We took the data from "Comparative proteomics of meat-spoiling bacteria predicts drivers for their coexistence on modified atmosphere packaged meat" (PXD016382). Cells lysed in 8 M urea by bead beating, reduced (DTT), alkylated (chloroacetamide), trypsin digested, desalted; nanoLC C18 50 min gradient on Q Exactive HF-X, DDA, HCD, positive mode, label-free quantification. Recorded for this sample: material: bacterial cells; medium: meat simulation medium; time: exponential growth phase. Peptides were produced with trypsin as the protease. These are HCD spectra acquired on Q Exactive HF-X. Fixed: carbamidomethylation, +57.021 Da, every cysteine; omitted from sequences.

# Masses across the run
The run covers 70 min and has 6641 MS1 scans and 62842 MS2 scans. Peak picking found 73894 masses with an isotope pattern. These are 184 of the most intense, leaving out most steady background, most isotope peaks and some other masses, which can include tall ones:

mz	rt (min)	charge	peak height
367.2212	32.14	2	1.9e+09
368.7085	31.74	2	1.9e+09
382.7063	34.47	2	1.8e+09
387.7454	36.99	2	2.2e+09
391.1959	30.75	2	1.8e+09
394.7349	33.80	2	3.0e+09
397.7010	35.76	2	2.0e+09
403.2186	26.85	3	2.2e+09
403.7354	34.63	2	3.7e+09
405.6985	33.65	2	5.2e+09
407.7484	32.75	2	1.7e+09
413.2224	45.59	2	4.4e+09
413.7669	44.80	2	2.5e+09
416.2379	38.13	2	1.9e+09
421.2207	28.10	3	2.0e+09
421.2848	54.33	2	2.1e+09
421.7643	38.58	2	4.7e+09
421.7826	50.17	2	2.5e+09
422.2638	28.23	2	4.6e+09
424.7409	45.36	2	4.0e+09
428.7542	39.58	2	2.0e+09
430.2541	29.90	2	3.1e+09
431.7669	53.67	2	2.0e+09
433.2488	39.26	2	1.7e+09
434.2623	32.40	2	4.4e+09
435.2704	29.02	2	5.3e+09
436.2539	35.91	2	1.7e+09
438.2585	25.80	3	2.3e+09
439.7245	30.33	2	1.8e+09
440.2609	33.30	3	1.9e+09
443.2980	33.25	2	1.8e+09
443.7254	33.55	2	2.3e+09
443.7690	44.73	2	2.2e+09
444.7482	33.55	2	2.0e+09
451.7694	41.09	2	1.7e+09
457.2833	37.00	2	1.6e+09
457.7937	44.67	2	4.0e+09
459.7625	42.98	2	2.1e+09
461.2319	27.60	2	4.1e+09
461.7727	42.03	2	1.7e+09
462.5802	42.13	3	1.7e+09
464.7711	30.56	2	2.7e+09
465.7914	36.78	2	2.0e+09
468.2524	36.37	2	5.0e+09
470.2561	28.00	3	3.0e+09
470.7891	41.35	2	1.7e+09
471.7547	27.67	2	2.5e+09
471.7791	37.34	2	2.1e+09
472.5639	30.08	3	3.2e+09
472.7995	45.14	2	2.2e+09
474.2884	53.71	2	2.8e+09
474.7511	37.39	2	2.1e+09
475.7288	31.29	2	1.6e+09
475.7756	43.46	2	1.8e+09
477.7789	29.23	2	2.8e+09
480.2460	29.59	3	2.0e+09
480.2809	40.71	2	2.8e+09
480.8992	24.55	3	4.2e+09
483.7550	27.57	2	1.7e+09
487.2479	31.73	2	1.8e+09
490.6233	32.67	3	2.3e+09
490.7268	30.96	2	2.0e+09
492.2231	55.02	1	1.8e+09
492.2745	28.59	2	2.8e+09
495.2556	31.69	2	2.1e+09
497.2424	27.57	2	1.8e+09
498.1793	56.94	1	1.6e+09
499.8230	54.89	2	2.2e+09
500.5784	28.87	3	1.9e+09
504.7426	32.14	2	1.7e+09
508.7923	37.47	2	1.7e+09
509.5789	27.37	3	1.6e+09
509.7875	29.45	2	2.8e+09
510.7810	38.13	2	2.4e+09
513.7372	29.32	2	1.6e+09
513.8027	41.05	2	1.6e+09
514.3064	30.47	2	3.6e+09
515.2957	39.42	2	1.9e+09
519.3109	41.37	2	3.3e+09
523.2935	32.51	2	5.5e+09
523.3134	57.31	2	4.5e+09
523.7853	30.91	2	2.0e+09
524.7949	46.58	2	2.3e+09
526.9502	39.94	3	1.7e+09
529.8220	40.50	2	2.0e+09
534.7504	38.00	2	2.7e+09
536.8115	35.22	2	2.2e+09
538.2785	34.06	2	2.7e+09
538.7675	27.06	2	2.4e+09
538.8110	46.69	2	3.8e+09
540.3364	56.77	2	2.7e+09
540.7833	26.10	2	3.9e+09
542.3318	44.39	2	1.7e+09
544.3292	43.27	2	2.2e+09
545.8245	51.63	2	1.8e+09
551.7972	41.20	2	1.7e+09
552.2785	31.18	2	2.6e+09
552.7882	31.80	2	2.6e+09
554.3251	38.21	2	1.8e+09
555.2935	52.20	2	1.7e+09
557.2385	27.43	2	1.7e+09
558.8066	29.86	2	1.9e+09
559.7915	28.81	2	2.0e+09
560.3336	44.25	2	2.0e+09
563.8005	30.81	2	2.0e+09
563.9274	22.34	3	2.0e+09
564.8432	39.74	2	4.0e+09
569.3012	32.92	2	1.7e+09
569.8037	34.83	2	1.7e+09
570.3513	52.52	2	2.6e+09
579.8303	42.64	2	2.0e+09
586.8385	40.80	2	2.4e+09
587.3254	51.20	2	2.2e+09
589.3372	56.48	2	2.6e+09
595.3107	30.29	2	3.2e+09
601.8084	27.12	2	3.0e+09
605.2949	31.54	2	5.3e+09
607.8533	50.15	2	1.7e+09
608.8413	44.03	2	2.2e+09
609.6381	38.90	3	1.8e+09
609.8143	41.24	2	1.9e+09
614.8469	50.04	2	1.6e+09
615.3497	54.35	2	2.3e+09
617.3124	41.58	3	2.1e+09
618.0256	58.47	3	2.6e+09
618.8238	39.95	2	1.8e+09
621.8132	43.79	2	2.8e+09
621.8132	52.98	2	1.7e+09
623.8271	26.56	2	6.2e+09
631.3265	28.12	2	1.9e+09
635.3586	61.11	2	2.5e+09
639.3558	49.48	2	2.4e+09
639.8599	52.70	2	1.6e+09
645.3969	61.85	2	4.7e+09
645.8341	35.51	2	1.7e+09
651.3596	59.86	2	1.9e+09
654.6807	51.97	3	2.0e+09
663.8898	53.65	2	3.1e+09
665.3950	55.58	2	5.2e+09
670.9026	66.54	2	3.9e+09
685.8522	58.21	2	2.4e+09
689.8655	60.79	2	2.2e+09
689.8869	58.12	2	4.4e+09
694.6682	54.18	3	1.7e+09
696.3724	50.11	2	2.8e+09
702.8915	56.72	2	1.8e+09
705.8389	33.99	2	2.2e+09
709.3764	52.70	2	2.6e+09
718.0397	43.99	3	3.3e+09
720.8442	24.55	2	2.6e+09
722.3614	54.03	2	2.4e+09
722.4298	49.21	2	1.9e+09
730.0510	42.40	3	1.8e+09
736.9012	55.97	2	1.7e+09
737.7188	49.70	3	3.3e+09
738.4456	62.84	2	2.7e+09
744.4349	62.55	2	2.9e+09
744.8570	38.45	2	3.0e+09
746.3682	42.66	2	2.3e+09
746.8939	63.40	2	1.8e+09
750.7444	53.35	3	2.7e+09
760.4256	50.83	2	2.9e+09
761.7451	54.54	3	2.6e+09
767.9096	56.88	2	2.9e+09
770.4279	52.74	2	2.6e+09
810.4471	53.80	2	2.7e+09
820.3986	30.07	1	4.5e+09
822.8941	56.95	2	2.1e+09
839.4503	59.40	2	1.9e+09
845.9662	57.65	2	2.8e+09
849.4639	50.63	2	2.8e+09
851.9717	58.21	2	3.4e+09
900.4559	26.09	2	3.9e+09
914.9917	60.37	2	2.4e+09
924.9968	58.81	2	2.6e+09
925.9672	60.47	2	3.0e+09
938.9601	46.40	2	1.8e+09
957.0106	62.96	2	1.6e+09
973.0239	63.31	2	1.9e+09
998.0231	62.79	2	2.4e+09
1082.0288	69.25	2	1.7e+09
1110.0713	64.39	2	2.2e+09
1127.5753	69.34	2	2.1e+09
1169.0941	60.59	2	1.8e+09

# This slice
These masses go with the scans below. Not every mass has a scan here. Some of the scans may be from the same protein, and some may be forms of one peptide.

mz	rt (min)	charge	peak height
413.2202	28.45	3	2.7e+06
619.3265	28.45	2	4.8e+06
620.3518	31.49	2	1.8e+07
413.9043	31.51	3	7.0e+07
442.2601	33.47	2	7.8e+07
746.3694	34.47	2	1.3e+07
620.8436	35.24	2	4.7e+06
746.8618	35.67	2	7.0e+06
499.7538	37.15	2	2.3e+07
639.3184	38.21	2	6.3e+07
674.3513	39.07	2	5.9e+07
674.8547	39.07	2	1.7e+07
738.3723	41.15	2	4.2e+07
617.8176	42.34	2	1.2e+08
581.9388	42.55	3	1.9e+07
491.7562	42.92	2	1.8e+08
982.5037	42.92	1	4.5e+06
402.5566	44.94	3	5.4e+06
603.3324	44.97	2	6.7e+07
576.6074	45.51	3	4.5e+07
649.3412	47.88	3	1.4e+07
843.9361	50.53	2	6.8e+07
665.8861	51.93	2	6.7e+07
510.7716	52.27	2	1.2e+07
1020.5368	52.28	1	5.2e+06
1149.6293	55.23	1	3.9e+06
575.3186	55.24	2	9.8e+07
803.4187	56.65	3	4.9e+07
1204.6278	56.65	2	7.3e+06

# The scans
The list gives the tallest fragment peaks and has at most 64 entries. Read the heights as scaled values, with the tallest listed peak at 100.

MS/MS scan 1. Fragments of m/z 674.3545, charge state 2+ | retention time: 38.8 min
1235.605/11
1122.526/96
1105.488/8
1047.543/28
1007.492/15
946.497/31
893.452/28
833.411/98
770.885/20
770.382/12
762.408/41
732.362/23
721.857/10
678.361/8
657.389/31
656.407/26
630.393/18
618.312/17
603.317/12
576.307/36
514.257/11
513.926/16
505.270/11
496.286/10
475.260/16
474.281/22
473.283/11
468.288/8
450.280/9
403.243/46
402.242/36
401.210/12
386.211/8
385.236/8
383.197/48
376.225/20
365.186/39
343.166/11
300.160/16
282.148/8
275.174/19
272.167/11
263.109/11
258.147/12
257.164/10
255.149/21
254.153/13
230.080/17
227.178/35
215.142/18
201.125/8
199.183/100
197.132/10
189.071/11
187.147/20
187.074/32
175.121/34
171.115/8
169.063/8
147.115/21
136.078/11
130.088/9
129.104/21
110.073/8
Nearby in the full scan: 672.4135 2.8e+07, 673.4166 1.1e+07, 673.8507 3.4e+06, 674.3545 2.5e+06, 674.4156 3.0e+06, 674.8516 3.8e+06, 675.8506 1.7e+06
Candidates:
1. ILNNMSVAETQK	probable, 90%
Protein: Toxic anion resistance protein (RAK27_13155, A0AAW9JS43)
Peak identities: {"a2": 199.18, "y7": 762.41, "y5": 576.31, "b2": 227.18, "y8": 893.45, "y1-18": 129.10, "y1": 147.12, "y3": 376.23, "y2": 275.17, "y9": 1007.49, "y2-17": 258.15, "y4": 505.27, "y2-18": 257.16, "y1-17": 130.09}
Likely co-fragmented peptide: EGLTITEQAEQK, 2+, precursor 673.85. Ions: b2 187.07, b3 300.16, b4 401.21, y4 475.26, y5 603.32, y6 732.36, y7 833.41, y8 946.50, y9 1047.54

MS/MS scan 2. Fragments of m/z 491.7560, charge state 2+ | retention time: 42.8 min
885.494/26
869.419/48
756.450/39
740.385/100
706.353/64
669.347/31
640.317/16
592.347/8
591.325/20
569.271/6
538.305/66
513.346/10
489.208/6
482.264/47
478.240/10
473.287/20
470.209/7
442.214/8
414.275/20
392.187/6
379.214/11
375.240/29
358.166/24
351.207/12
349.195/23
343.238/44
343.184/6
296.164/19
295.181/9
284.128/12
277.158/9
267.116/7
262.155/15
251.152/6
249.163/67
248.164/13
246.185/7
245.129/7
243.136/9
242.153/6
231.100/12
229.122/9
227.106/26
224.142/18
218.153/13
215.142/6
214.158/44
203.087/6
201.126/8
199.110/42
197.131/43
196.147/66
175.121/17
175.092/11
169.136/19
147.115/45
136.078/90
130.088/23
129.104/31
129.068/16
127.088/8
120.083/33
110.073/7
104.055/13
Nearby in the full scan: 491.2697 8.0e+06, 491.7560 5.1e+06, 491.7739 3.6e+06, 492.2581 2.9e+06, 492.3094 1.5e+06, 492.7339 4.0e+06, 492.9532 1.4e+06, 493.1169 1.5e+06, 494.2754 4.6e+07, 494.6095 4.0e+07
Candidates:
1. IYDLEMAK	secure, 99%
Protein: Toxic anion resistance protein (RAK27_13155, A0AAW9JS43)
Peak identities: {"Imm-Y": 136.08, "a2": 249.16, "y6": 706.35, "y7": 869.42, "y1": 147.12, "y1-18": 129.10, "internal DLE": 358.17, "y3": 349.20, "y1-17": 130.09, "y5": 591.33, "y5^2": 296.16, "Imm-M": 104.06, "y2": 218.15, "y4": 478.24, "b2": 277.16, "y2-17": 201.13, "b3": 392.19, "internal DLEM": 489.21}
Likely co-fragmented peptide: QIAMYLSR, 2+, precursor 491.27. Ions: y1 175.12, b2 242.15, y2 262.16, y3 375.24, y4 538.31, y5 669.35, y6 740.39

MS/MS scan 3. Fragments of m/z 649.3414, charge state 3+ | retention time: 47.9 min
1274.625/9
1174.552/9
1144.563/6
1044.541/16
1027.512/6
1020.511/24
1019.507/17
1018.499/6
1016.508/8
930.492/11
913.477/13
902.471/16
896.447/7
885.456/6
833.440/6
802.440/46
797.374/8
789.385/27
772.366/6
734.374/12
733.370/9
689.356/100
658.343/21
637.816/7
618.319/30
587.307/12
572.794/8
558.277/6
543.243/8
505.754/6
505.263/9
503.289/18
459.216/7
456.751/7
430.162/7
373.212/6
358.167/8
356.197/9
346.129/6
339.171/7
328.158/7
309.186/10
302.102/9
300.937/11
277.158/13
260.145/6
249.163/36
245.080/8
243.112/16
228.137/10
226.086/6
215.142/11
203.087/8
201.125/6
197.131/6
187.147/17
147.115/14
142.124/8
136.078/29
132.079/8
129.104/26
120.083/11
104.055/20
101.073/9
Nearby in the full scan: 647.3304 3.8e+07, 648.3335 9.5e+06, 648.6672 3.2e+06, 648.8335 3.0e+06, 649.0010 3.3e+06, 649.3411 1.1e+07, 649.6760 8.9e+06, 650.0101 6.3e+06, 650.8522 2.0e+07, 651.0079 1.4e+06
Candidates:
1. MKNNVAMLNQLADENIK	secure, 99%
Protein: Toxic anion resistance protein (RAK27_13155, A0AAW9JS43)
Peak identities: {"y6": 689.36, "y7": 802.44, "y5": 618.32, "b7": 789.39, "y1-18": 129.10, "b6": 658.34, "Imm-M": 104.06, "y4": 503.29, "y9": 1044.54, "internal NQ": 243.11, "b8": 902.47, "y1": 147.12, "y8-17": 913.48, "b5": 587.31, "y8": 930.49, "internal LN": 228.14, "internal LNQ": 356.20, "Imm-Q": 101.07, "internal DE": 245.08, "b10^2": 572.79, "internal AM": 203.09, "b9": 1016.51, "internal ADEN": 430.16, "y8-18^2": 456.75, "b2": 260.15, "y9-17": 1027.51, "b10": 1144.56, "b7-17": 772.37}

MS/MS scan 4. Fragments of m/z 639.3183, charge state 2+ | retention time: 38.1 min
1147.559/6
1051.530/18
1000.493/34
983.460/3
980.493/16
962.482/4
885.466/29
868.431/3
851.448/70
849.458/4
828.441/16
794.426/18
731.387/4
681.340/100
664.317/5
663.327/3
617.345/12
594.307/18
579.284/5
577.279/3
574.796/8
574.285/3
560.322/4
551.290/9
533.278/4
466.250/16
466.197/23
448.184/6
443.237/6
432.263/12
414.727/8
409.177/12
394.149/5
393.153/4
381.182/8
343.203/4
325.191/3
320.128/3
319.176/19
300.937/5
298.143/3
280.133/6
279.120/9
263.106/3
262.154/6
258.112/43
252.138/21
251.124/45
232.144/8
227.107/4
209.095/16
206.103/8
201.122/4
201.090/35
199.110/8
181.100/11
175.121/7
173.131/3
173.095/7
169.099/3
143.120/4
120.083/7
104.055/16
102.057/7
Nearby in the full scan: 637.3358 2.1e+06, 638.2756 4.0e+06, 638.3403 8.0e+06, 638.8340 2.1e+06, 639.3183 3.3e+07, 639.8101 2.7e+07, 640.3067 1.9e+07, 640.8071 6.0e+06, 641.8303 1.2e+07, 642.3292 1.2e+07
Candidates:
1. EPAEGISQFSGR	secure, 99%
Protein: Toxic anion resistance protein (RAK27_13155, A0AAW9JS43)
Peak identities: {"y6": 681.34, "y8": 851.45, "internal AEG": 258.11, "internal AE": 201.09, "b5-18": 466.20, "y3": 319.18, "y7": 794.43, "y5": 594.31, "y10": 1051.53, "y9": 980.49, "b2-18": 209.10, "y4": 466.25, "b4-18": 409.18, "a2": 199.11, "y11^2": 574.80, "y2": 232.14, "Imm-F": 120.08, "a1": 102.06, "internal AE-28": 173.10, "y1": 175.12, "b3-18": 280.13, "b6-18": 579.28, "y6-17": 664.32, "y9-18": 962.48, "b2": 227.11, "internal PA": 169.10, "b3": 298.14, "y5-17": 577.28, "y6-18": 663.33}

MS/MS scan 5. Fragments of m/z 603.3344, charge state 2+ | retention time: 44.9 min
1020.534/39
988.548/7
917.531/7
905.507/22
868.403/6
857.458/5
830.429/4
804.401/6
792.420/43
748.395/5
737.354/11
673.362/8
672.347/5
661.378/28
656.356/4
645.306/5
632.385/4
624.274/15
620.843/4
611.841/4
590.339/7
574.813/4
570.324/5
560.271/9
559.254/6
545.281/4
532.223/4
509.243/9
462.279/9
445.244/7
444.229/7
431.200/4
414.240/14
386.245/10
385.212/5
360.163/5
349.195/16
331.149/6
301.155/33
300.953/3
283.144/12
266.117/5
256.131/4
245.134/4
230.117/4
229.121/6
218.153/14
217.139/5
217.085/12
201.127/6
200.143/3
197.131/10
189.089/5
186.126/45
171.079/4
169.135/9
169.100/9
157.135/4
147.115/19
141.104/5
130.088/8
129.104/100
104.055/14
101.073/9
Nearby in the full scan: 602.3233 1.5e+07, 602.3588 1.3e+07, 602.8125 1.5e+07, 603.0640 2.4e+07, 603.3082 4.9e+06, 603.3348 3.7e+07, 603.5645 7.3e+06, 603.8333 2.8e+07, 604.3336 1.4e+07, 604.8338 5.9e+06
Candidates:
1. GKDIMAQIMAK	probable, 90%
Protein: Toxic anion resistance protein (RAK27_13155, A0AAW9JS43)
Peak identities: {"y1-18": 129.10, "b2": 186.13, "y7": 792.42, "y9": 1020.53, "b3": 301.16, "y6": 661.38, "y8": 905.51, "y1": 147.12, "y3": 349.20, "y2": 218.15, "b4": 414.24, "Imm-M": 104.06, "b3-18": 283.14, "a4": 386.25, "y4": 462.28, "b2-17": 169.10, "Imm-Q": 101.07, "y1-17": 130.09, "y5": 590.34, "internal MAQ": 331.15, "y2-17": 201.13, "internal DI": 229.12, "internal IM-28": 217.14, "internal DIM": 360.16, "b8": 857.46, "internal DIMA": 431.20, "b5": 545.28, "y10^2": 574.81, "internal IM": 245.13, "y2-18": 200.14}

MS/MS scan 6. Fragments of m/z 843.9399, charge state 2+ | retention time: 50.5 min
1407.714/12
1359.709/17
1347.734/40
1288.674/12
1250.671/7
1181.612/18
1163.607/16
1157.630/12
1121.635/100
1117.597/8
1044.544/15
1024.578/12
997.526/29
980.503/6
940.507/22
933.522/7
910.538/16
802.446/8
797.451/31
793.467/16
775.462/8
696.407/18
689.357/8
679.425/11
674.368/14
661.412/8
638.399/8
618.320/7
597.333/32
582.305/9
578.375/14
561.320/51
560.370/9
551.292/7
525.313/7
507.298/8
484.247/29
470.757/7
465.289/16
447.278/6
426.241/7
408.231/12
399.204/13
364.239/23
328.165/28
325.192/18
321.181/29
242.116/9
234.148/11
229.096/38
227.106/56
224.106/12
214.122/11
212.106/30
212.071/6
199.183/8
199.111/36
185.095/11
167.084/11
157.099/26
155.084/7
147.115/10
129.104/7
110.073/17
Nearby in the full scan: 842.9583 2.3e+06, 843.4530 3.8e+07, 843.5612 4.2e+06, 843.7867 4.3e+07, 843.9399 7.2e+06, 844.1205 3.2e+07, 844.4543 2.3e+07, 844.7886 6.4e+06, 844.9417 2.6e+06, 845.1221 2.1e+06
Against scan 3, this peptide measures about 259.14 Da lighter. Recurring here: scan 3's y1, y5, y6, y7 and y9. Shifted by that mass: that scan's b5 to 328.17 (b3 here), b6 to 399.20 (b4 here).
Candidates:
1. NNVAMLNQLADENIK	secure, 99%
Protein: Toxic anion resistance protein (RAK27_13155, A0AAW9JS43)
Peak identities: {"b2": 229.10, "b3": 328.17, "y12": 1359.71, "y9": 1044.54, "b4": 399.20, "y10": 1157.63, "y11": 1288.67, "y1": 147.12, "y7": 802.45, "y6": 689.36, "y1-18": 129.10, "y5": 618.32, "b2-17": 212.07, "b9-18": 980.50}
Likely co-fragmented peptide: ILHTLTNM(ox)GPSPEPNLTVLYSSK, 3+, precursor 843.46. Ions: y2 234.15, y3 321.18, b3 364.24, b4 465.29, y4 484.25, b5 578.38, y5 597.33, b6 679.43, y6 696.41, b7 793.47, y7 797.45, y8 910.54, b8 940.51, b9 997.53, y9 1024.58, y10 1121.64, b11 1181.61, y12 1347.73, b13 1407.71

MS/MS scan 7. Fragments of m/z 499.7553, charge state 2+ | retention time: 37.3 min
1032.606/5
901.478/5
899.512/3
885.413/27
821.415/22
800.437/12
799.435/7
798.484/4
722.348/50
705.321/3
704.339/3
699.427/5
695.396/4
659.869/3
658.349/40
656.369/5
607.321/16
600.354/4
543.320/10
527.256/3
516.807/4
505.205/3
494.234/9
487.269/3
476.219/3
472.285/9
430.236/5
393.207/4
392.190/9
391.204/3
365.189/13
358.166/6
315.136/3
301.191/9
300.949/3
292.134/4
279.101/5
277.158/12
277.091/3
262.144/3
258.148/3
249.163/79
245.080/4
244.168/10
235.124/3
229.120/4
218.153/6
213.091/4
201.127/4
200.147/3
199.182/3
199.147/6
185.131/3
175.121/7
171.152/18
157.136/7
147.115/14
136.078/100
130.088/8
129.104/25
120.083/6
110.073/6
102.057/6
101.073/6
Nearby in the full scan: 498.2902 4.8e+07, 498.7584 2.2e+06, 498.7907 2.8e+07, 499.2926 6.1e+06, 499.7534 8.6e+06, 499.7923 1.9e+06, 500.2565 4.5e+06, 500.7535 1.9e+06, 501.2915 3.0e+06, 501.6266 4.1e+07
Relative to scan 2, the neutral mass is about 16.00 Da heavier. Recurring here: scan 2's b2, b3, y1 and y2. Moved by the same mass: scan 2's y3 to 365.19, y4 to 494.23, y5 to 607.32, y6 to 722.35, y7 to 885.41.
Candidates:
1. IYDLEM(ox)AK	secure, 99%
Protein: Toxic anion resistance protein (RAK27_13155, A0AAW9JS43)
Peak identities: {"Imm-Y": 136.08, "a2": 249.16, "y6": 722.35, "y6-64": 658.35, "y7": 885.41, "y1-18": 129.10, "y7-64": 821.42, "y5": 607.32, "y1": 147.12, "y3": 365.19, "b2": 277.16, "y5-64": 543.32, "b3": 392.19, "y4": 494.23, "y3-64": 301.19, "y1-17": 130.09, "Imm-E": 102.06, "internal DLE": 358.17, "y2": 218.15, "y4-64": 430.24, "internal YD": 279.10, "y2-17": 201.13, "internal DL": 229.12, "internal DLEM(ox)": 505.21, "internal EM(ox)": 277.09, "y4-18": 476.22, "y6-17": 705.32, "y6-18": 704.34}

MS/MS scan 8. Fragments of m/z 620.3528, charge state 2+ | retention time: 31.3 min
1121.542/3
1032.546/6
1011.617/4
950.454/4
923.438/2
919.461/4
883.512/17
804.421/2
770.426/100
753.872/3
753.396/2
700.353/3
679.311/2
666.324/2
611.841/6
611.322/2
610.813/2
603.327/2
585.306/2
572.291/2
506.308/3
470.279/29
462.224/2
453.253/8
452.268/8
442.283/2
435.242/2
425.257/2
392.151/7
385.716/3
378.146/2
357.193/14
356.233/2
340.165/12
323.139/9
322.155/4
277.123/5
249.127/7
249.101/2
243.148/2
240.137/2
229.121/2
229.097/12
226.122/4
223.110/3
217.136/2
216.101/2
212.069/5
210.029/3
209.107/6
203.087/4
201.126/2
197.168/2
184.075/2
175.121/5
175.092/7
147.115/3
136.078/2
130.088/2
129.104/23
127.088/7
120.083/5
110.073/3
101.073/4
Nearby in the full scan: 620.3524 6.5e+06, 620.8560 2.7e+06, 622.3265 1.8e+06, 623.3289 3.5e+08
Candidates:
1. NNKIPQLQER	probable, 90%
Protein: Toxic anion resistance protein (RAK27_13155, A0AAW9JS43)
Peak identities: {"y6": 770.43, "b4": 470.28, "y7": 883.51, "b3": 357.19, "b2": 229.10, "b3-17": 340.17, "b4-18": 452.27, "b4-17": 453.25, "precursor-17^2": 611.84, "y1": 175.12, "b2-17": 212.07, "y8": 1011.62, "Imm-Q": 101.07, "internal PQ": 226.12, "y8^2": 506.31, "y6^2": 385.72, "y6-17": 753.40, "a4": 442.28, "internal NK": 243.15, "internal NKI": 356.23}

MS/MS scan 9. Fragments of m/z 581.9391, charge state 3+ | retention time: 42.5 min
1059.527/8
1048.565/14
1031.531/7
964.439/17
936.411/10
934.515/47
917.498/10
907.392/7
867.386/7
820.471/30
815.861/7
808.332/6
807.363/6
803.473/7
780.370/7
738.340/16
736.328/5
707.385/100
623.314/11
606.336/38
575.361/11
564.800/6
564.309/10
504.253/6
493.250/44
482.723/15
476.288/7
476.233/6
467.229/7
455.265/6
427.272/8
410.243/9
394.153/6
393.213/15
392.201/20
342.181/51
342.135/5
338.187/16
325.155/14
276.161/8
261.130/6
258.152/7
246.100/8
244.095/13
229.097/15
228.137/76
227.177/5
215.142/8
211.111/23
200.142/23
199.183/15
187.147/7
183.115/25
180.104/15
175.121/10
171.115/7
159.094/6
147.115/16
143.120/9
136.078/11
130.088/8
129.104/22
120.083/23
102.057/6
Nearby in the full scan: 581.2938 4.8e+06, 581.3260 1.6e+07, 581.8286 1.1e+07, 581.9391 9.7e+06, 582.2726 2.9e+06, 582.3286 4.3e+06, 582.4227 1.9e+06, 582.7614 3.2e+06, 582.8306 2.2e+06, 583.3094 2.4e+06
Candidates:
1. IM(ox)DKFEPEDFAEEK	probable, 90%
Protein: Toxic anion resistance protein (RAK27_13155, A0AAW9JS43)
Peak identities: {"Imm-F": 120.08, "y1-18": 129.10, "y8": 964.44, "y6": 738.34, "y1": 147.12, "y8^2": 482.72, "y5": 623.31, "y1-17": 130.09, "y2": 276.16, "y13^2": 815.86, "b6": 780.37, "y7": 867.39, "b4": 504.25, "Imm-E": 102.06, "b2": 261.13}
Likely co-fragmented peptide: LNNITITGGMK, 2+, precursor 581.33. Ions: b2 228.14, b3 342.18, y4 392.20, b4 455.27, y5 493.25, y6 606.34, y7 707.39, y8 820.47, y9 934.52, y10 1048.57

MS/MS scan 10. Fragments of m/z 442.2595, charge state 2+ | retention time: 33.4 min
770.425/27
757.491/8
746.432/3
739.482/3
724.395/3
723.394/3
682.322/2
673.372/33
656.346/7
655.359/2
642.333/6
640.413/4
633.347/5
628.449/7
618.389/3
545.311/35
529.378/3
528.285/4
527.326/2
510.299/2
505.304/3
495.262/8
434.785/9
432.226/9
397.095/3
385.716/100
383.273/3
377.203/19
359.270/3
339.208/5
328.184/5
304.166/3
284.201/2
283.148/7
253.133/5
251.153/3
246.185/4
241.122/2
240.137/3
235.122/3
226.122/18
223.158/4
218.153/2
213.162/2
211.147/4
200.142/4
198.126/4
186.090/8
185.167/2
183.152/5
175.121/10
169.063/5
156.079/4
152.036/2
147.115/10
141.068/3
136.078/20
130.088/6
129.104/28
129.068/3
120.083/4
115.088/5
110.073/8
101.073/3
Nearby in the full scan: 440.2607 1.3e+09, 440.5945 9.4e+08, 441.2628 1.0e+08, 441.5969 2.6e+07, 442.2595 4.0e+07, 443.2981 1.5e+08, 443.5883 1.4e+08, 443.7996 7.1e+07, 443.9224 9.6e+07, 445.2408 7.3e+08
Relative to scan 8, this peptide measures about 356.19 Da lighter. Recurring here: scan 8's y1, y6 and y6^2.
Candidates:
1. IPQLQER	secure, 99%
Protein: Toxic anion resistance protein (RAK27_13155, A0AAW9JS43)
Peak identities: {"y6^2": 385.72, "y4": 545.31, "y5": 673.37, "y6": 770.43, "y6-17^2": 377.20, "internal PQ": 226.12, "y1": 175.12, "y3": 432.23, "y5-17": 656.35, "a2": 183.15, "y5-18^2": 328.18, "b3": 339.21, "y4-17": 528.29, "internal PQ-28": 198.13, "b2": 211.15, "y2": 304.17, "Imm-Q": 101.07, "y5-18": 655.36}

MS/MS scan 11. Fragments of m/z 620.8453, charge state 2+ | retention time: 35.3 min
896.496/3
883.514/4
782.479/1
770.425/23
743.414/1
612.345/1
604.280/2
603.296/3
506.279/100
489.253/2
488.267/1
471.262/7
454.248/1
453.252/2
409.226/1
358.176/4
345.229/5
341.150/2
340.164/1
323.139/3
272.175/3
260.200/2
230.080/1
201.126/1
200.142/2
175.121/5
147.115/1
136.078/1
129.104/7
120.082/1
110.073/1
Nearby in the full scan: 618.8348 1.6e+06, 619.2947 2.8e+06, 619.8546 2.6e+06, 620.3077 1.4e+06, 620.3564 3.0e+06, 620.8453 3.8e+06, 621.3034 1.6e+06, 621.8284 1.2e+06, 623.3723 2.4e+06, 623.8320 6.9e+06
Candidates:
1. NN(deam)KIPQLQER	uncertain, 45%
2. N(deam)NKIPQLQER	uncertain, 40%
These differ only in where the modification sits.
Protein: Toxic anion resistance protein (RAK27_13155, A0AAW9JS43)
Peak identities under the best match: {"y6": 770.43, "b4": 471.26, "y1": 175.12, "y7": 883.51, "b3": 358.18, "b4-18": 453.25, "b3-17": 341.15, "b2": 230.08, "b3-18": 340.16}

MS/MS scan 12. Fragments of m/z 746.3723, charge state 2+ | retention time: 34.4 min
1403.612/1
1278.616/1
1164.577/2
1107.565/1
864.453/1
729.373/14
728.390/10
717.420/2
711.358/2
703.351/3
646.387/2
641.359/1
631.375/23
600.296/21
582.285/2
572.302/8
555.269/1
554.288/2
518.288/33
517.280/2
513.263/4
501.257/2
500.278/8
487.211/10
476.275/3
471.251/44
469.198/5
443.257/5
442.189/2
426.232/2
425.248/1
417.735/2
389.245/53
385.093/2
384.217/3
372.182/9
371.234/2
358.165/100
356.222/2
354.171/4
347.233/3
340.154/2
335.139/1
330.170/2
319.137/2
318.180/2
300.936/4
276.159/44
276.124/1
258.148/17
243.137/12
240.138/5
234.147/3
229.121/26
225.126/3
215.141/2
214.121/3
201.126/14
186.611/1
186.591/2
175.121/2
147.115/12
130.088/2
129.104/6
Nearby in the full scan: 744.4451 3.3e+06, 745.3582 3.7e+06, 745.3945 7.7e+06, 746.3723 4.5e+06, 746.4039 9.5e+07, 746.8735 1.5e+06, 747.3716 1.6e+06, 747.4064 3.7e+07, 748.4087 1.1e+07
Candidates:
1. VNNGDQM(ox)AGIELSK	probable, 90%
Protein: Toxic anion resistance protein (RAK27_13155, A0AAW9JS43)
Peak identities: {"y1": 147.12, "y1-18": 129.10, "y4": 476.28, "b2": 214.12, "y3": 347.23, "y2": 234.15, "y7": 717.42, "y1-17": 130.09, "y11": 1164.58, "y6": 646.39, "y10^2": 554.29, "y10": 1107.57, "y12": 1278.62, "y8": 864.45}

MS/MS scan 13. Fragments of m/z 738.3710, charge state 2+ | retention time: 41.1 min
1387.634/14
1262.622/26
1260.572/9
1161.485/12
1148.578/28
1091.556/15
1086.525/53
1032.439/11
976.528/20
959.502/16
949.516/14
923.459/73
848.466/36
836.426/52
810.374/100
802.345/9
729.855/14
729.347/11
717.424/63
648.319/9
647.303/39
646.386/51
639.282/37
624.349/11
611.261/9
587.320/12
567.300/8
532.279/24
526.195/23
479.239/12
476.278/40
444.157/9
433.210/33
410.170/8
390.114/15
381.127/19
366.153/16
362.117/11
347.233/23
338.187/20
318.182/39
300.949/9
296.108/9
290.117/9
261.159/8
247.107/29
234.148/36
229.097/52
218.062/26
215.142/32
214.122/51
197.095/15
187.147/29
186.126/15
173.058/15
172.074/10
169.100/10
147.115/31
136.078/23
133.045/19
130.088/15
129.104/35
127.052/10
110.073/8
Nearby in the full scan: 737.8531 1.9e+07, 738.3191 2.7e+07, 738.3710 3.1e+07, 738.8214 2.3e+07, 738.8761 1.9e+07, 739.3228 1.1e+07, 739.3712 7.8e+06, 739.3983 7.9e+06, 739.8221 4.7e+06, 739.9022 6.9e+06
Against scan 12, the neutral mass is about 16.00 Da lighter. The peaks in common include that scan's b2, y1, y2, y3, y4, y6 and y7. Moved by the same mass: scan 12's y8 to 848.47, y10 to 1091.56, y11 to 1148.58, y12 to 1262.62.
Candidates:
1. VNNGDQMAGIELSK	secure, 99%
Protein: Toxic anion resistance protein (RAK27_13155, A0AAW9JS43)
Peak identities: {"y7": 717.42, "y6": 646.39, "b2": 214.12, "y4": 476.28, "y8": 848.47, "y2": 234.15, "y1-18": 129.10, "y1": 147.12, "y11": 1148.58, "y12": 1262.62, "y3": 347.23, "y9": 976.53, "y9-17": 959.50, "a2": 186.13, "y1-17": 130.09, "y10": 1091.56, "b2-17": 197.10, "precursor-17^2": 729.86}
Likely co-fragmented peptide: GDGCYLYDVDGNK, 2+, precursor 738.32. Ions: b2 173.06, y2 261.16, y3 318.18, b4 390.11, y4 433.21, y5 532.28, y7 810.37, y8 923.46, y9 1086.53

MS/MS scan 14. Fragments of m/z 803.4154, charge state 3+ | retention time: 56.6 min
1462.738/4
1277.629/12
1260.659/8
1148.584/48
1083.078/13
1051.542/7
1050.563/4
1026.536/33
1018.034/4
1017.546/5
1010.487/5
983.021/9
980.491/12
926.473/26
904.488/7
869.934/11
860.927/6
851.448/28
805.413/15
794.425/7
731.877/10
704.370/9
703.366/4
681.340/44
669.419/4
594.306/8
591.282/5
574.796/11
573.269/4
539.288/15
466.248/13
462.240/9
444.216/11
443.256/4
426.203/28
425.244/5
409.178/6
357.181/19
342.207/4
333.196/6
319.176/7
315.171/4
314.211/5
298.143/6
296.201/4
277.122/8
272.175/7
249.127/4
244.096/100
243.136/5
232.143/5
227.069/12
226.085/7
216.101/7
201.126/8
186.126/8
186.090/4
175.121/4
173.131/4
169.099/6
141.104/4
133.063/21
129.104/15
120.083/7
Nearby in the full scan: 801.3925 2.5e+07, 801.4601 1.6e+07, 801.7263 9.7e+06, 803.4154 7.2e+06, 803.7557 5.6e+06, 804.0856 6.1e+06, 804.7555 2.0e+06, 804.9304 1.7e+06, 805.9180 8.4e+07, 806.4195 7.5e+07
Against scan 4, the neutral mass is about 1130.60 Da heavier. The peaks in common include that scan's y3, y4, y5, y6, y7, y8, y9 and y11^2.
Candidates:
1. DQISILEFGKEPAEGISQFSGR	secure, 99%
Protein: Toxic anion resistance protein (RAK27_13155, A0AAW9JS43)
Peak identities: {"b2": 244.10, "y11": 1148.58, "y6": 681.34, "y19^2": 1026.54, "y8": 851.45, "b4-18": 426.20, "y17^2": 926.47, "b3": 357.18, "b5-18": 539.29, "y15^2": 805.41, "y4": 466.25, "y20^2": 1083.08, "y9": 980.49, "y12": 1277.63, "b2-17": 227.07, "b4": 444.22, "y16^2": 869.93, "y11^2": 574.80, "y14^2": 731.88, "internal EFGK": 462.24, "y18^2": 983.02, "b11": 1260.66, "internal IS": 201.13, "internal GK": 186.13, "internal EF": 277.12, "y5": 594.31, "y3": 319.18, "a2": 216.10, "Imm-F": 120.08, "b2-18": 226.09, "y7": 794.43, "internal FGK": 333.20, "internal PA": 169.10, "y16-18^2": 860.93, "internal EPA": 298.14, "internal LE": 243.14, "y2": 232.14, "internal ISI": 314.21, "internal ISI-18": 296.20, "internal PA-28": 141.10, "y1": 175.12, "internal IS-28": 173.13, "y13^2": 703.37, "y14": 1462.74, "internal EF-28": 249.13, "internal SILE": 443.26, "internal GKE": 315.17}

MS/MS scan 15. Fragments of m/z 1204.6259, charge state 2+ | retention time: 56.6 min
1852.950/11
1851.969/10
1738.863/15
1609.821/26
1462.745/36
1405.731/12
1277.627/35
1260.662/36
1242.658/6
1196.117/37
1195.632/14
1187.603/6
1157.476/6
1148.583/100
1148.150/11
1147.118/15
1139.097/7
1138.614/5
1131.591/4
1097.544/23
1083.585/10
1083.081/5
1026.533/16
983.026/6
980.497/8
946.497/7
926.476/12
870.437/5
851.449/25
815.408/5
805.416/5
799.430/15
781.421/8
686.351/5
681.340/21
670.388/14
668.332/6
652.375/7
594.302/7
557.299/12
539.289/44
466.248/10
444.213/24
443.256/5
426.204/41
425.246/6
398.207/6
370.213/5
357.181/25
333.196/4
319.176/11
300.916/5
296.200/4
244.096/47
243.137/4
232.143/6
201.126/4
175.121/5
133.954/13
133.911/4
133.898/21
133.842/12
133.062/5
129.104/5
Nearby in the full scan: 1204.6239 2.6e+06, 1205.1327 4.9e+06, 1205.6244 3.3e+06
Same neutral mass as scan 14, at another charge and at about the same time. Recurring here: that scan's y11, y12, y14, y15^2, y17^2, y18^2, y19^2 and y20^2.
Candidates:
1. DQISILEFGKEPAEGISQFSGR	secure, 99%
Protein: Toxic anion resistance protein (RAK27_13155, A0AAW9JS43)
Peak identities: {"y11": 1148.58, "b2": 244.10, "b5-18": 539.29, "b4-18": 426.20, "precursor-17^2": 1196.12, "b11": 1260.66, "y14": 1462.75, "y12": 1277.63, "y15": 1609.82, "y8": 851.45, "b3": 357.18, "b4": 444.21, "y6": 681.34, "y19^2": 1026.53, "y16": 1738.86, "b7": 799.43, "y21^2": 1147.12, "precursor-18^2": 1195.63, "b6": 670.39, "y13": 1405.73, "y17^2": 926.48, "b5": 557.30, "y3": 319.18, "y20^2 isotope": 1083.59, "y17": 1851.97, "y4": 466.25, "y9": 980.50, "b7-18": 781.42, "b6-18": 652.38, "b8": 946.50, "y5": 594.30, "y18^2": 983.03, "b11-18": 1242.66, "y2": 232.14, "y15^2": 805.42, "y1": 175.12, "y20^2": 1083.08, "internal SILE": 443.26, "internal LE": 243.14, "internal FGK": 333.20, "internal IS": 201.13}

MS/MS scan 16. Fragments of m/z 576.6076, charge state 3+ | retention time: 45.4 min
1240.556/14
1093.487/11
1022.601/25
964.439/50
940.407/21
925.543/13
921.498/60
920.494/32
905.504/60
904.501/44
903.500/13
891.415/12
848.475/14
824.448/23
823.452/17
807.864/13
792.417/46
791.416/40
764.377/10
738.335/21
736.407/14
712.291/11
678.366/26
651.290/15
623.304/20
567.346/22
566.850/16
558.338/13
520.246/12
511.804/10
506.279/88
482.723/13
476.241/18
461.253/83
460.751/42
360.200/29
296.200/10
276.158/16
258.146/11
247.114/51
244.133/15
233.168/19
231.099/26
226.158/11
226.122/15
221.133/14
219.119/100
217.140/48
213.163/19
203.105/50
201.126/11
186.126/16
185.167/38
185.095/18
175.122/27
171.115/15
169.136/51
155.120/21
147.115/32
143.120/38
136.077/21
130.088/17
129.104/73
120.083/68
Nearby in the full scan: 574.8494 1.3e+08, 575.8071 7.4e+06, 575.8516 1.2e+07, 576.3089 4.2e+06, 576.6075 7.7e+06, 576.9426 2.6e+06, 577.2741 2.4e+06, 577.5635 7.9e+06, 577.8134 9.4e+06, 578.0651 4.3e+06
Compared with scan 9, the neutral mass is about 15.99 Da lighter. Shared peaks include that scan's y1, y2, y6, y8 and y8^2. Moved by the same mass, divided by the ion's charge: scan 9's b6 to 764.38, y13^2 to 807.86.
Candidates:
1. IMDKFEPEDFAEEK	secure, 99%
Protein: Toxic anion resistance protein (RAK27_13155, A0AAW9JS43)
Peak identities: {"y1-18": 129.10, "Imm-F": 120.08, "y3^2": 203.11, "y8": 964.44, "a2": 217.14, "y1": 147.12, "y6": 738.34, "y4": 476.24, "y1-17": 130.09, "y2": 276.16, "y10": 1240.56, "y13^2": 807.86, "y8^2": 482.72, "internal DKFE": 520.25, "y9": 1093.49, "y2-18": 258.15, "b6": 764.38}

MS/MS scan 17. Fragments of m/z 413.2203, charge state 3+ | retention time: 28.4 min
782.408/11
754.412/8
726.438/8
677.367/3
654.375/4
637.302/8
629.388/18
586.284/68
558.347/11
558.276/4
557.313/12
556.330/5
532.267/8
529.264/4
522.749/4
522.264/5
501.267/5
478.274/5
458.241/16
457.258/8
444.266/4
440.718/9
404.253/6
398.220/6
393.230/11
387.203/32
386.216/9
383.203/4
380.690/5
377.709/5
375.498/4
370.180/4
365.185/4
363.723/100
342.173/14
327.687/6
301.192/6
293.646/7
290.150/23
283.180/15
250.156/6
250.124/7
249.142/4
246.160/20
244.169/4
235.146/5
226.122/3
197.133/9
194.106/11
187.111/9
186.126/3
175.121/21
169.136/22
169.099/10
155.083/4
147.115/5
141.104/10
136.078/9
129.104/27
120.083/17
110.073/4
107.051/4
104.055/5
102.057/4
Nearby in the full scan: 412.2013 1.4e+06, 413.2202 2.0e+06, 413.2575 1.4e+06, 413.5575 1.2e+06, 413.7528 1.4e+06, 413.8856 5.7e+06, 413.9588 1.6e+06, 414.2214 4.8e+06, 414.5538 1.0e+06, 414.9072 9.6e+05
Candidates:
1. GKDIM(ox)AQIM(ox)AK	probable, 90%
Protein: Toxic anion resistance protein (RAK27_13155, A0AAW9JS43)
Peak identities: {"y1-18": 129.10, "b2-17": 169.10, "y3-64": 301.19, "Imm-M": 104.06, "y4": 478.27, "y1": 147.12, "b7^2": 380.69, "y3": 365.19, "b2": 186.13, "y6": 677.37}

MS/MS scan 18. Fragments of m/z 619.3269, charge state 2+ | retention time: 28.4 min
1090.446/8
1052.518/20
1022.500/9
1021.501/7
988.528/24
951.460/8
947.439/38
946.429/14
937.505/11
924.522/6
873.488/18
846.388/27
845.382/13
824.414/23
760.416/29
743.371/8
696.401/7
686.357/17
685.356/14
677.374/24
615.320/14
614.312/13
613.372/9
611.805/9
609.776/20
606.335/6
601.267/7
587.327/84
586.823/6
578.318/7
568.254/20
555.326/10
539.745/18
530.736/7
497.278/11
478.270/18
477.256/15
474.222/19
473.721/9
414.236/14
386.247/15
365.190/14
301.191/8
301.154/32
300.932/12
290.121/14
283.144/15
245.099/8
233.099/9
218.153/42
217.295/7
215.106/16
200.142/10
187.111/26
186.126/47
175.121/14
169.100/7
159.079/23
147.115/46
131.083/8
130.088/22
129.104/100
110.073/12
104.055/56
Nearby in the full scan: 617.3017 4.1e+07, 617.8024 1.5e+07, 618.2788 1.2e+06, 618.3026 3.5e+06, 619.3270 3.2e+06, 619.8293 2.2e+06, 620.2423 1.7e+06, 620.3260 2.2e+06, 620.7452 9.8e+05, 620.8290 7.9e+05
Same neutral mass as scan 17, in a different charge state and at about the same time. Recurring here: scan 17's b2, y1, y3 and y6.
Candidates:
1. GKDIM(ox)AQIM(ox)AK	secure, 99%
Protein: Toxic anion resistance protein (RAK27_13155, A0AAW9JS43)
Peak identities: {"y1-18": 129.10, "precursor-64^2": 587.33, "Imm-M": 104.06, "b2": 186.13, "y1": 147.12, "y2": 218.15, "b3": 301.15, "y7-64": 760.42, "y6": 677.37, "y9-64": 988.53, "y7": 824.41, "y1-17": 130.09, "y9": 1052.52, "a4": 386.25, "b3-18": 283.14, "b4": 414.24, "y3": 365.19, "y8": 937.51, "b5-64": 497.28, "y2-18": 200.14, "y6-64": 613.37, "y3-64": 301.19, "b2-17": 169.10, "y5": 606.34}

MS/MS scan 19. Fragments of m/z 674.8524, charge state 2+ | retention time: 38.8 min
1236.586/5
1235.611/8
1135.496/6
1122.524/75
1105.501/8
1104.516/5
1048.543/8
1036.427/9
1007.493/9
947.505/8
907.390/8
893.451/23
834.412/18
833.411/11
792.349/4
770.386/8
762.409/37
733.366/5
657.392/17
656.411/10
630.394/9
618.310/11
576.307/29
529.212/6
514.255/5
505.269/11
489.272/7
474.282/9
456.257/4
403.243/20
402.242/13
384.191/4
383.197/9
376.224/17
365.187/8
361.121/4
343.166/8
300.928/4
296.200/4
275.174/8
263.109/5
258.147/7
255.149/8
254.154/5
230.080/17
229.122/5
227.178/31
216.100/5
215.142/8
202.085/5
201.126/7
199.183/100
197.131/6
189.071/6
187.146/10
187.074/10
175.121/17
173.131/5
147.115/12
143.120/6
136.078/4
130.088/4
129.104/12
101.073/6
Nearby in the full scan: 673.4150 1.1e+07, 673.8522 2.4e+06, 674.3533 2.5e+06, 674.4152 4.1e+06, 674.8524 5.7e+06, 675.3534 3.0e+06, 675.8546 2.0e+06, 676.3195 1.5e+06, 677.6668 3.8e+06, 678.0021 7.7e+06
Against scan 1, the neutral mass is about 1.00 Da heavier. Recurring here: that scan's y1, y2, y3, y4, y5, y7, y8 and y9.
Candidates:
1. ILN(deam)NMSVAETQK	probable, 95%
Protein: Toxic anion resistance protein (RAK27_13155, A0AAW9JS43)
Peak identities: {"a2": 199.18, "y10": 1122.52, "y7": 762.41, "b2": 227.18, "y5": 576.31, "y8": 893.45, "y3": 376.22, "internal N(deam)N": 230.08, "y1-18": 129.10, "y1": 147.12, "y11^2": 618.31, "y4": 505.27, "y9": 1007.49, "internal LN(deam)N": 343.17, "y11": 1235.61, "y2": 275.17, "y10-17": 1105.50, "internal LN(deam)-28": 201.13, "y2-17": 258.15, "Imm-Q": 101.07, "internal LN(deam)": 229.12, "internal N(deam)N-28": 202.09, "y10-18": 1104.52, "y1-17": 130.09, "internal N(deam)NM": 361.12}

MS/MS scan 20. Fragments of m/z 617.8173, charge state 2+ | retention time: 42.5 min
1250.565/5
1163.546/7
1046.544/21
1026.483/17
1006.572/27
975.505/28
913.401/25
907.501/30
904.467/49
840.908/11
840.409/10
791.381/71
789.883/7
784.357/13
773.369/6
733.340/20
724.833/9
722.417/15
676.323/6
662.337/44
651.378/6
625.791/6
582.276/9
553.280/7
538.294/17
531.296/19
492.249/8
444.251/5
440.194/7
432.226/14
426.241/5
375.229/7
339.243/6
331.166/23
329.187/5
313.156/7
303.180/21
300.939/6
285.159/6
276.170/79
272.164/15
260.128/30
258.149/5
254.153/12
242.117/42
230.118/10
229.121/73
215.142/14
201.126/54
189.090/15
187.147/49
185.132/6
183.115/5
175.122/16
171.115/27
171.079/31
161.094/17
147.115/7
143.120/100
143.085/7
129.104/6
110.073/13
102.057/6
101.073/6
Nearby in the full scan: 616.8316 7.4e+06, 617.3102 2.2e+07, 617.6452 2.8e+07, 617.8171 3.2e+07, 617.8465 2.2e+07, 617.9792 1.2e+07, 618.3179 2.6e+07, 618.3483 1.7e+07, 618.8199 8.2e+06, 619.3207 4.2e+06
Candidates:
1. TSAALEMVEQR	secure, 99%
Protein: Toxic anion resistance protein (RAK27_13155, A0AAW9JS43)
Peak identities: {"y6": 791.38, "y7": 904.47, "y5": 662.34, "b3-18": 242.12, "b2-18": 171.08, "b3": 260.13, "y8": 975.51, "b4": 331.17, "y2": 303.18, "y9": 1046.54, "y4": 531.30, "a2": 161.09, "y1": 175.12, "b2": 189.09, "y3": 432.23, "internal SAA": 230.12, "b4-18": 313.16, "Imm-Q": 101.07, "y6-18": 773.37, "Imm-E": 102.06, "b5-18": 426.24, "b5": 444.25}
Likely co-fragmented peptide: GITINTSHIEYETDTR, 3+, precursor 617.31. Ions: b2 171.12, b3 272.16, y2 276.17, y4 492.25, y6 784.36, y7 913.40, y8 1026.48, y9 1163.55

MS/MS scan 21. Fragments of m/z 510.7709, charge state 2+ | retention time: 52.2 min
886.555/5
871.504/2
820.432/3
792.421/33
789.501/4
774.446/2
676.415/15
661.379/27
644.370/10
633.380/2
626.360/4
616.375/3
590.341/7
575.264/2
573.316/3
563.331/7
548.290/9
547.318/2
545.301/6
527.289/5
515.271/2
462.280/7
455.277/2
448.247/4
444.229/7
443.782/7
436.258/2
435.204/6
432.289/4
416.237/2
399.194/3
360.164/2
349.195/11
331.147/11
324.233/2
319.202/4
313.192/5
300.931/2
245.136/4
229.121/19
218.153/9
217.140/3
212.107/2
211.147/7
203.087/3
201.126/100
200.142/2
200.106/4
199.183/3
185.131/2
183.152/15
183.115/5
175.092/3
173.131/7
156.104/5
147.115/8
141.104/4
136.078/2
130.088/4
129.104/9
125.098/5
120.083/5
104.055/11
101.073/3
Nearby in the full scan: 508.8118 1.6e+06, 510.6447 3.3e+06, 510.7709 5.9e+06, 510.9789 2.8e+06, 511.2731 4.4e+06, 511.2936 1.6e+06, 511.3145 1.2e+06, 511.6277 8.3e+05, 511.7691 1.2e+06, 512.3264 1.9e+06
Relative to scan 5, this peptide measures about 185.13 Da lighter. Recurring here: that scan's y1, y2, y3, y4, y5, y6 and y7. Moved by the same mass: scan 5's b5 to 360.16 (b3 here).
Candidates:
1. DIMAQIMAK	secure, 99%
Protein: Toxic anion resistance protein (RAK27_13155, A0AAW9JS43)
Peak identities: {"a2": 201.13, "y7": 792.42, "y6": 661.38, "b2": 229.12, "y3": 349.20, "internal MAQ": 331.15, "Imm-M": 104.06, "y2": 218.15, "y1-18": 129.10, "y1": 147.12, "y4": 462.28, "y5": 590.34, "internal AQI": 313.19, "internal AQ": 200.11, "y1-17": 130.09, "internal IM": 245.14, "Imm-Q": 101.07, "internal MA": 203.09, "y5-17": 573.32, "internal MA-28": 175.09, "internal IM-28": 217.14, "b3": 360.16, "y2-18": 200.14}
Likely co-fragmented peptide: KVSETVPIIMLTAK, 3+, precursor 510.64. Ions: y3 319.20, y4 432.29, b5 545.30, y5 563.33, b6 644.37, y6 676.42, y7 789.50, y8 886.56

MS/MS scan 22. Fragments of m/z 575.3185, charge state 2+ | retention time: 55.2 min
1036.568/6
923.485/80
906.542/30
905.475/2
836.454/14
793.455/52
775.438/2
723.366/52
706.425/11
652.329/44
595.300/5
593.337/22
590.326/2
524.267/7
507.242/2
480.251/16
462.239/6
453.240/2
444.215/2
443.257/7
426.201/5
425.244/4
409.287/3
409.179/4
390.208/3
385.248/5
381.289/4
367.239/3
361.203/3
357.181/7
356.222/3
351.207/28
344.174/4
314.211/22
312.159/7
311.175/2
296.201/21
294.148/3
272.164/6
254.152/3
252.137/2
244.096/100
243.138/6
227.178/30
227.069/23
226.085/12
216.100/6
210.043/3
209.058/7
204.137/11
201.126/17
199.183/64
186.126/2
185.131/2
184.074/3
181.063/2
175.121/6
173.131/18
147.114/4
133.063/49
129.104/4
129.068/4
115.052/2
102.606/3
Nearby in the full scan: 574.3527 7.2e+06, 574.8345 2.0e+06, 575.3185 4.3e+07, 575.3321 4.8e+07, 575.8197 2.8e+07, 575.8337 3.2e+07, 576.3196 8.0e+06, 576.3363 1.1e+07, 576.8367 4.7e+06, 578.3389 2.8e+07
Against scan 14, the neutral mass is about 1258.60 Da lighter. Recurring here: that scan's b2, b3 and b4. Shifted by that mass: that scan's y14 to 204.14 (y2 here).
Candidates:
1. DQISILEFGK	secure, 99%
Protein: Toxic anion resistance protein (RAK27_13155, A0AAW9JS43)
Peak identities: {"b2": 244.10, "y7": 793.46, "y8": 906.54, "y3": 351.21, "b2-17": 227.07, "y5": 593.34, "y4": 480.25, "b2-18": 226.09, "y6": 706.43, "y2": 204.14, "b3": 357.18, "internal SILE": 443.26, "y4-18": 462.24, "a2": 216.10, "b4-18": 426.20, "y1-18": 129.10, "y1": 147.11, "internal ILE": 356.22, "internal LEF": 390.21, "b4": 444.22, "y7-18": 775.44, "y2-18": 186.13}
Likely co-fragmented peptide: LLSLAGAYWR, 2+, precursor 575.33. Ions: y1 175.12, b2 227.18, b3 314.21, y2 361.20, y3 524.27, y5 652.33, y6 723.37, y7 836.45, y8 923.49, y9 1036.57

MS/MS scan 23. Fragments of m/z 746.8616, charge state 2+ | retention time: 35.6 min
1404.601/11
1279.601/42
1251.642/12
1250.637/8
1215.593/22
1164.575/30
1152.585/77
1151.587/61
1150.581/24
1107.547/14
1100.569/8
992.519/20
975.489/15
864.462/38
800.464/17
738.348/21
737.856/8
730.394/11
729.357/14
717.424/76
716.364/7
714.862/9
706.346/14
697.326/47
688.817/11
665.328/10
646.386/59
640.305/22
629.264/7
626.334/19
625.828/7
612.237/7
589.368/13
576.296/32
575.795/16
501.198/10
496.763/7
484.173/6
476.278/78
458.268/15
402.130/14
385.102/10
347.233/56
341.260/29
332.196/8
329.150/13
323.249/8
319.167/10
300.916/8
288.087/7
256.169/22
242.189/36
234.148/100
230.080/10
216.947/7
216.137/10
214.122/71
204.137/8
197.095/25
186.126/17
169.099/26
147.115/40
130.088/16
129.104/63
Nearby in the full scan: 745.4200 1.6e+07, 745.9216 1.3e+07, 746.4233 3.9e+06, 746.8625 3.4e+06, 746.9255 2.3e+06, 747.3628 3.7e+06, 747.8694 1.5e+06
Relative to scan 12, this peptide measures about 0.98 Da heavier. Shared peaks include scan 12's y2, y3, y4, y6, y7, y8, y10 and y11. Moved by the same mass: that scan's y12 to 1279.60.
Candidates:
1. VNN(deam)GDQM(ox)AGIELSK	secure, 99%
Protein: Toxic anion resistance protein (RAK27_13155, A0AAW9JS43)
Peak identities: {"y2": 234.15, "y4": 476.28, "y7": 717.42, "b2": 214.12, "y1-18": 129.10, "y6": 646.39, "y3": 347.23, "y13^2": 697.33, "y12": 1279.60, "y1": 147.12, "y8": 864.46, "y11": 1164.58, "b2-17": 197.10, "y12^2": 640.31, "precursor-17^2": 738.35, "y9": 992.52, "a2": 186.13, "y8-64": 800.46, "y1-17": 130.09, "y9-17": 975.49, "y4-18": 458.27, "internal NN(deam)GD": 402.13, "y10": 1107.55, "b3": 329.15, "y5": 589.37, "y13-17^2": 688.82, "b5": 501.20, "internal NN(deam)": 230.08, "y13-64^2": 665.33, "y2-18": 216.14, "precursor-64^2": 714.86, "precursor-18^2": 737.86, "y11-64": 1100.57, "internal N(deam)GD": 288.09, "y9^2": 496.76, "b6-17": 612.24, "b6": 629.26, "b5-17": 484.17}

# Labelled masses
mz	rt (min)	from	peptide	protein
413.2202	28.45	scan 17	GKDIM(ox)AQIM(ox)AK	Toxic anion resistance protein (A0AAW9JS43)
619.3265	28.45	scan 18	GKDIM(ox)AQIM(ox)AK	Toxic anion resistance protein (A0AAW9JS43)
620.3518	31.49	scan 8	NNKIPQLQER	Toxic anion resistance protein (A0AAW9JS43)
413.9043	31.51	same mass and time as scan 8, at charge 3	NNKIPQLQER	Toxic anion resistance protein (A0AAW9JS43)
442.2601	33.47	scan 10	IPQLQER	Toxic anion resistance protein (A0AAW9JS43)
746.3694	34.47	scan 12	VNNGDQM(ox)AGIELSK	Toxic anion resistance protein (A0AAW9JS43)
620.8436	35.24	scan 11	NN(deam)KIPQLQER (site uncertain)	Toxic anion resistance protein (A0AAW9JS43)
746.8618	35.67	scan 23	VNN(deam)GDQM(ox)AGIELSK	Toxic anion resistance protein (A0AAW9JS43)
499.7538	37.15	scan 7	IYDLEM(ox)AK	Toxic anion resistance protein (A0AAW9JS43)
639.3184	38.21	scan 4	EPAEGISQFSGR	Toxic anion resistance protein (A0AAW9JS43)
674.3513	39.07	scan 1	ILNNMSVAETQK	Toxic anion resistance protein (A0AAW9JS43)
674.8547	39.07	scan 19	ILN(deam)NMSVAETQK	Toxic anion resistance protein (A0AAW9JS43)
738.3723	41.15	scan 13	VNNGDQMAGIELSK	Toxic anion resistance protein (A0AAW9JS43)
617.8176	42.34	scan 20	TSAALEMVEQR	Toxic anion resistance protein (A0AAW9JS43)
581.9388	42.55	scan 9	IM(ox)DKFEPEDFAEEK	Toxic anion resistance protein (A0AAW9JS43)
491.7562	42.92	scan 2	IYDLEMAK	Toxic anion resistance protein (A0AAW9JS43)
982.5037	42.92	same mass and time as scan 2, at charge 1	IYDLEMAK	Toxic anion resistance protein (A0AAW9JS43)
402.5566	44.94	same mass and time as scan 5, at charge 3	GKDIMAQIMAK	Toxic anion resistance protein (A0AAW9JS43)
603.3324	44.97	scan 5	GKDIMAQIMAK	Toxic anion resistance protein (A0AAW9JS43)
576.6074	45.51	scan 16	IMDKFEPEDFAEEK	Toxic anion resistance protein (A0AAW9JS43)
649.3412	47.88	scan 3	MKNNVAMLNQLADENIK	Toxic anion resistance protein (A0AAW9JS43)
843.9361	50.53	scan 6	NNVAMLNQLADENIK	Toxic anion resistance protein (A0AAW9JS43)
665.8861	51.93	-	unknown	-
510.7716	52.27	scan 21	DIMAQIMAK	Toxic anion resistance protein (A0AAW9JS43)
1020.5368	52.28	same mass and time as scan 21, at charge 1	DIMAQIMAK	Toxic anion resistance protein (A0AAW9JS43)
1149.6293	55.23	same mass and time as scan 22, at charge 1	DQISILEFGK	Toxic anion resistance protein (A0AAW9JS43)
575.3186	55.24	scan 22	DQISILEFGK	Toxic anion resistance protein (A0AAW9JS43)
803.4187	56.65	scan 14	DQISILEFGKEPAEGISQFSGR	Toxic anion resistance protein (A0AAW9JS43)
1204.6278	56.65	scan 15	DQISILEFGKEPAEGISQFSGR	Toxic anion resistance protein (A0AAW9JS43)

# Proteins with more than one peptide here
- Scans 1, 2, 3, 4, 5, 6, 7, 8, 9, 10, 11, 12, 13, 14, 15, 16, 17, 18, 19, 20, 21, 22 and 23: 14 peptides of Toxic anion resistance protein (RAK27_13155, A0AAW9JS43). These scans cover residues 48-81, 92-105, 116-126, 148-164 and 185-227 of its 367 residues.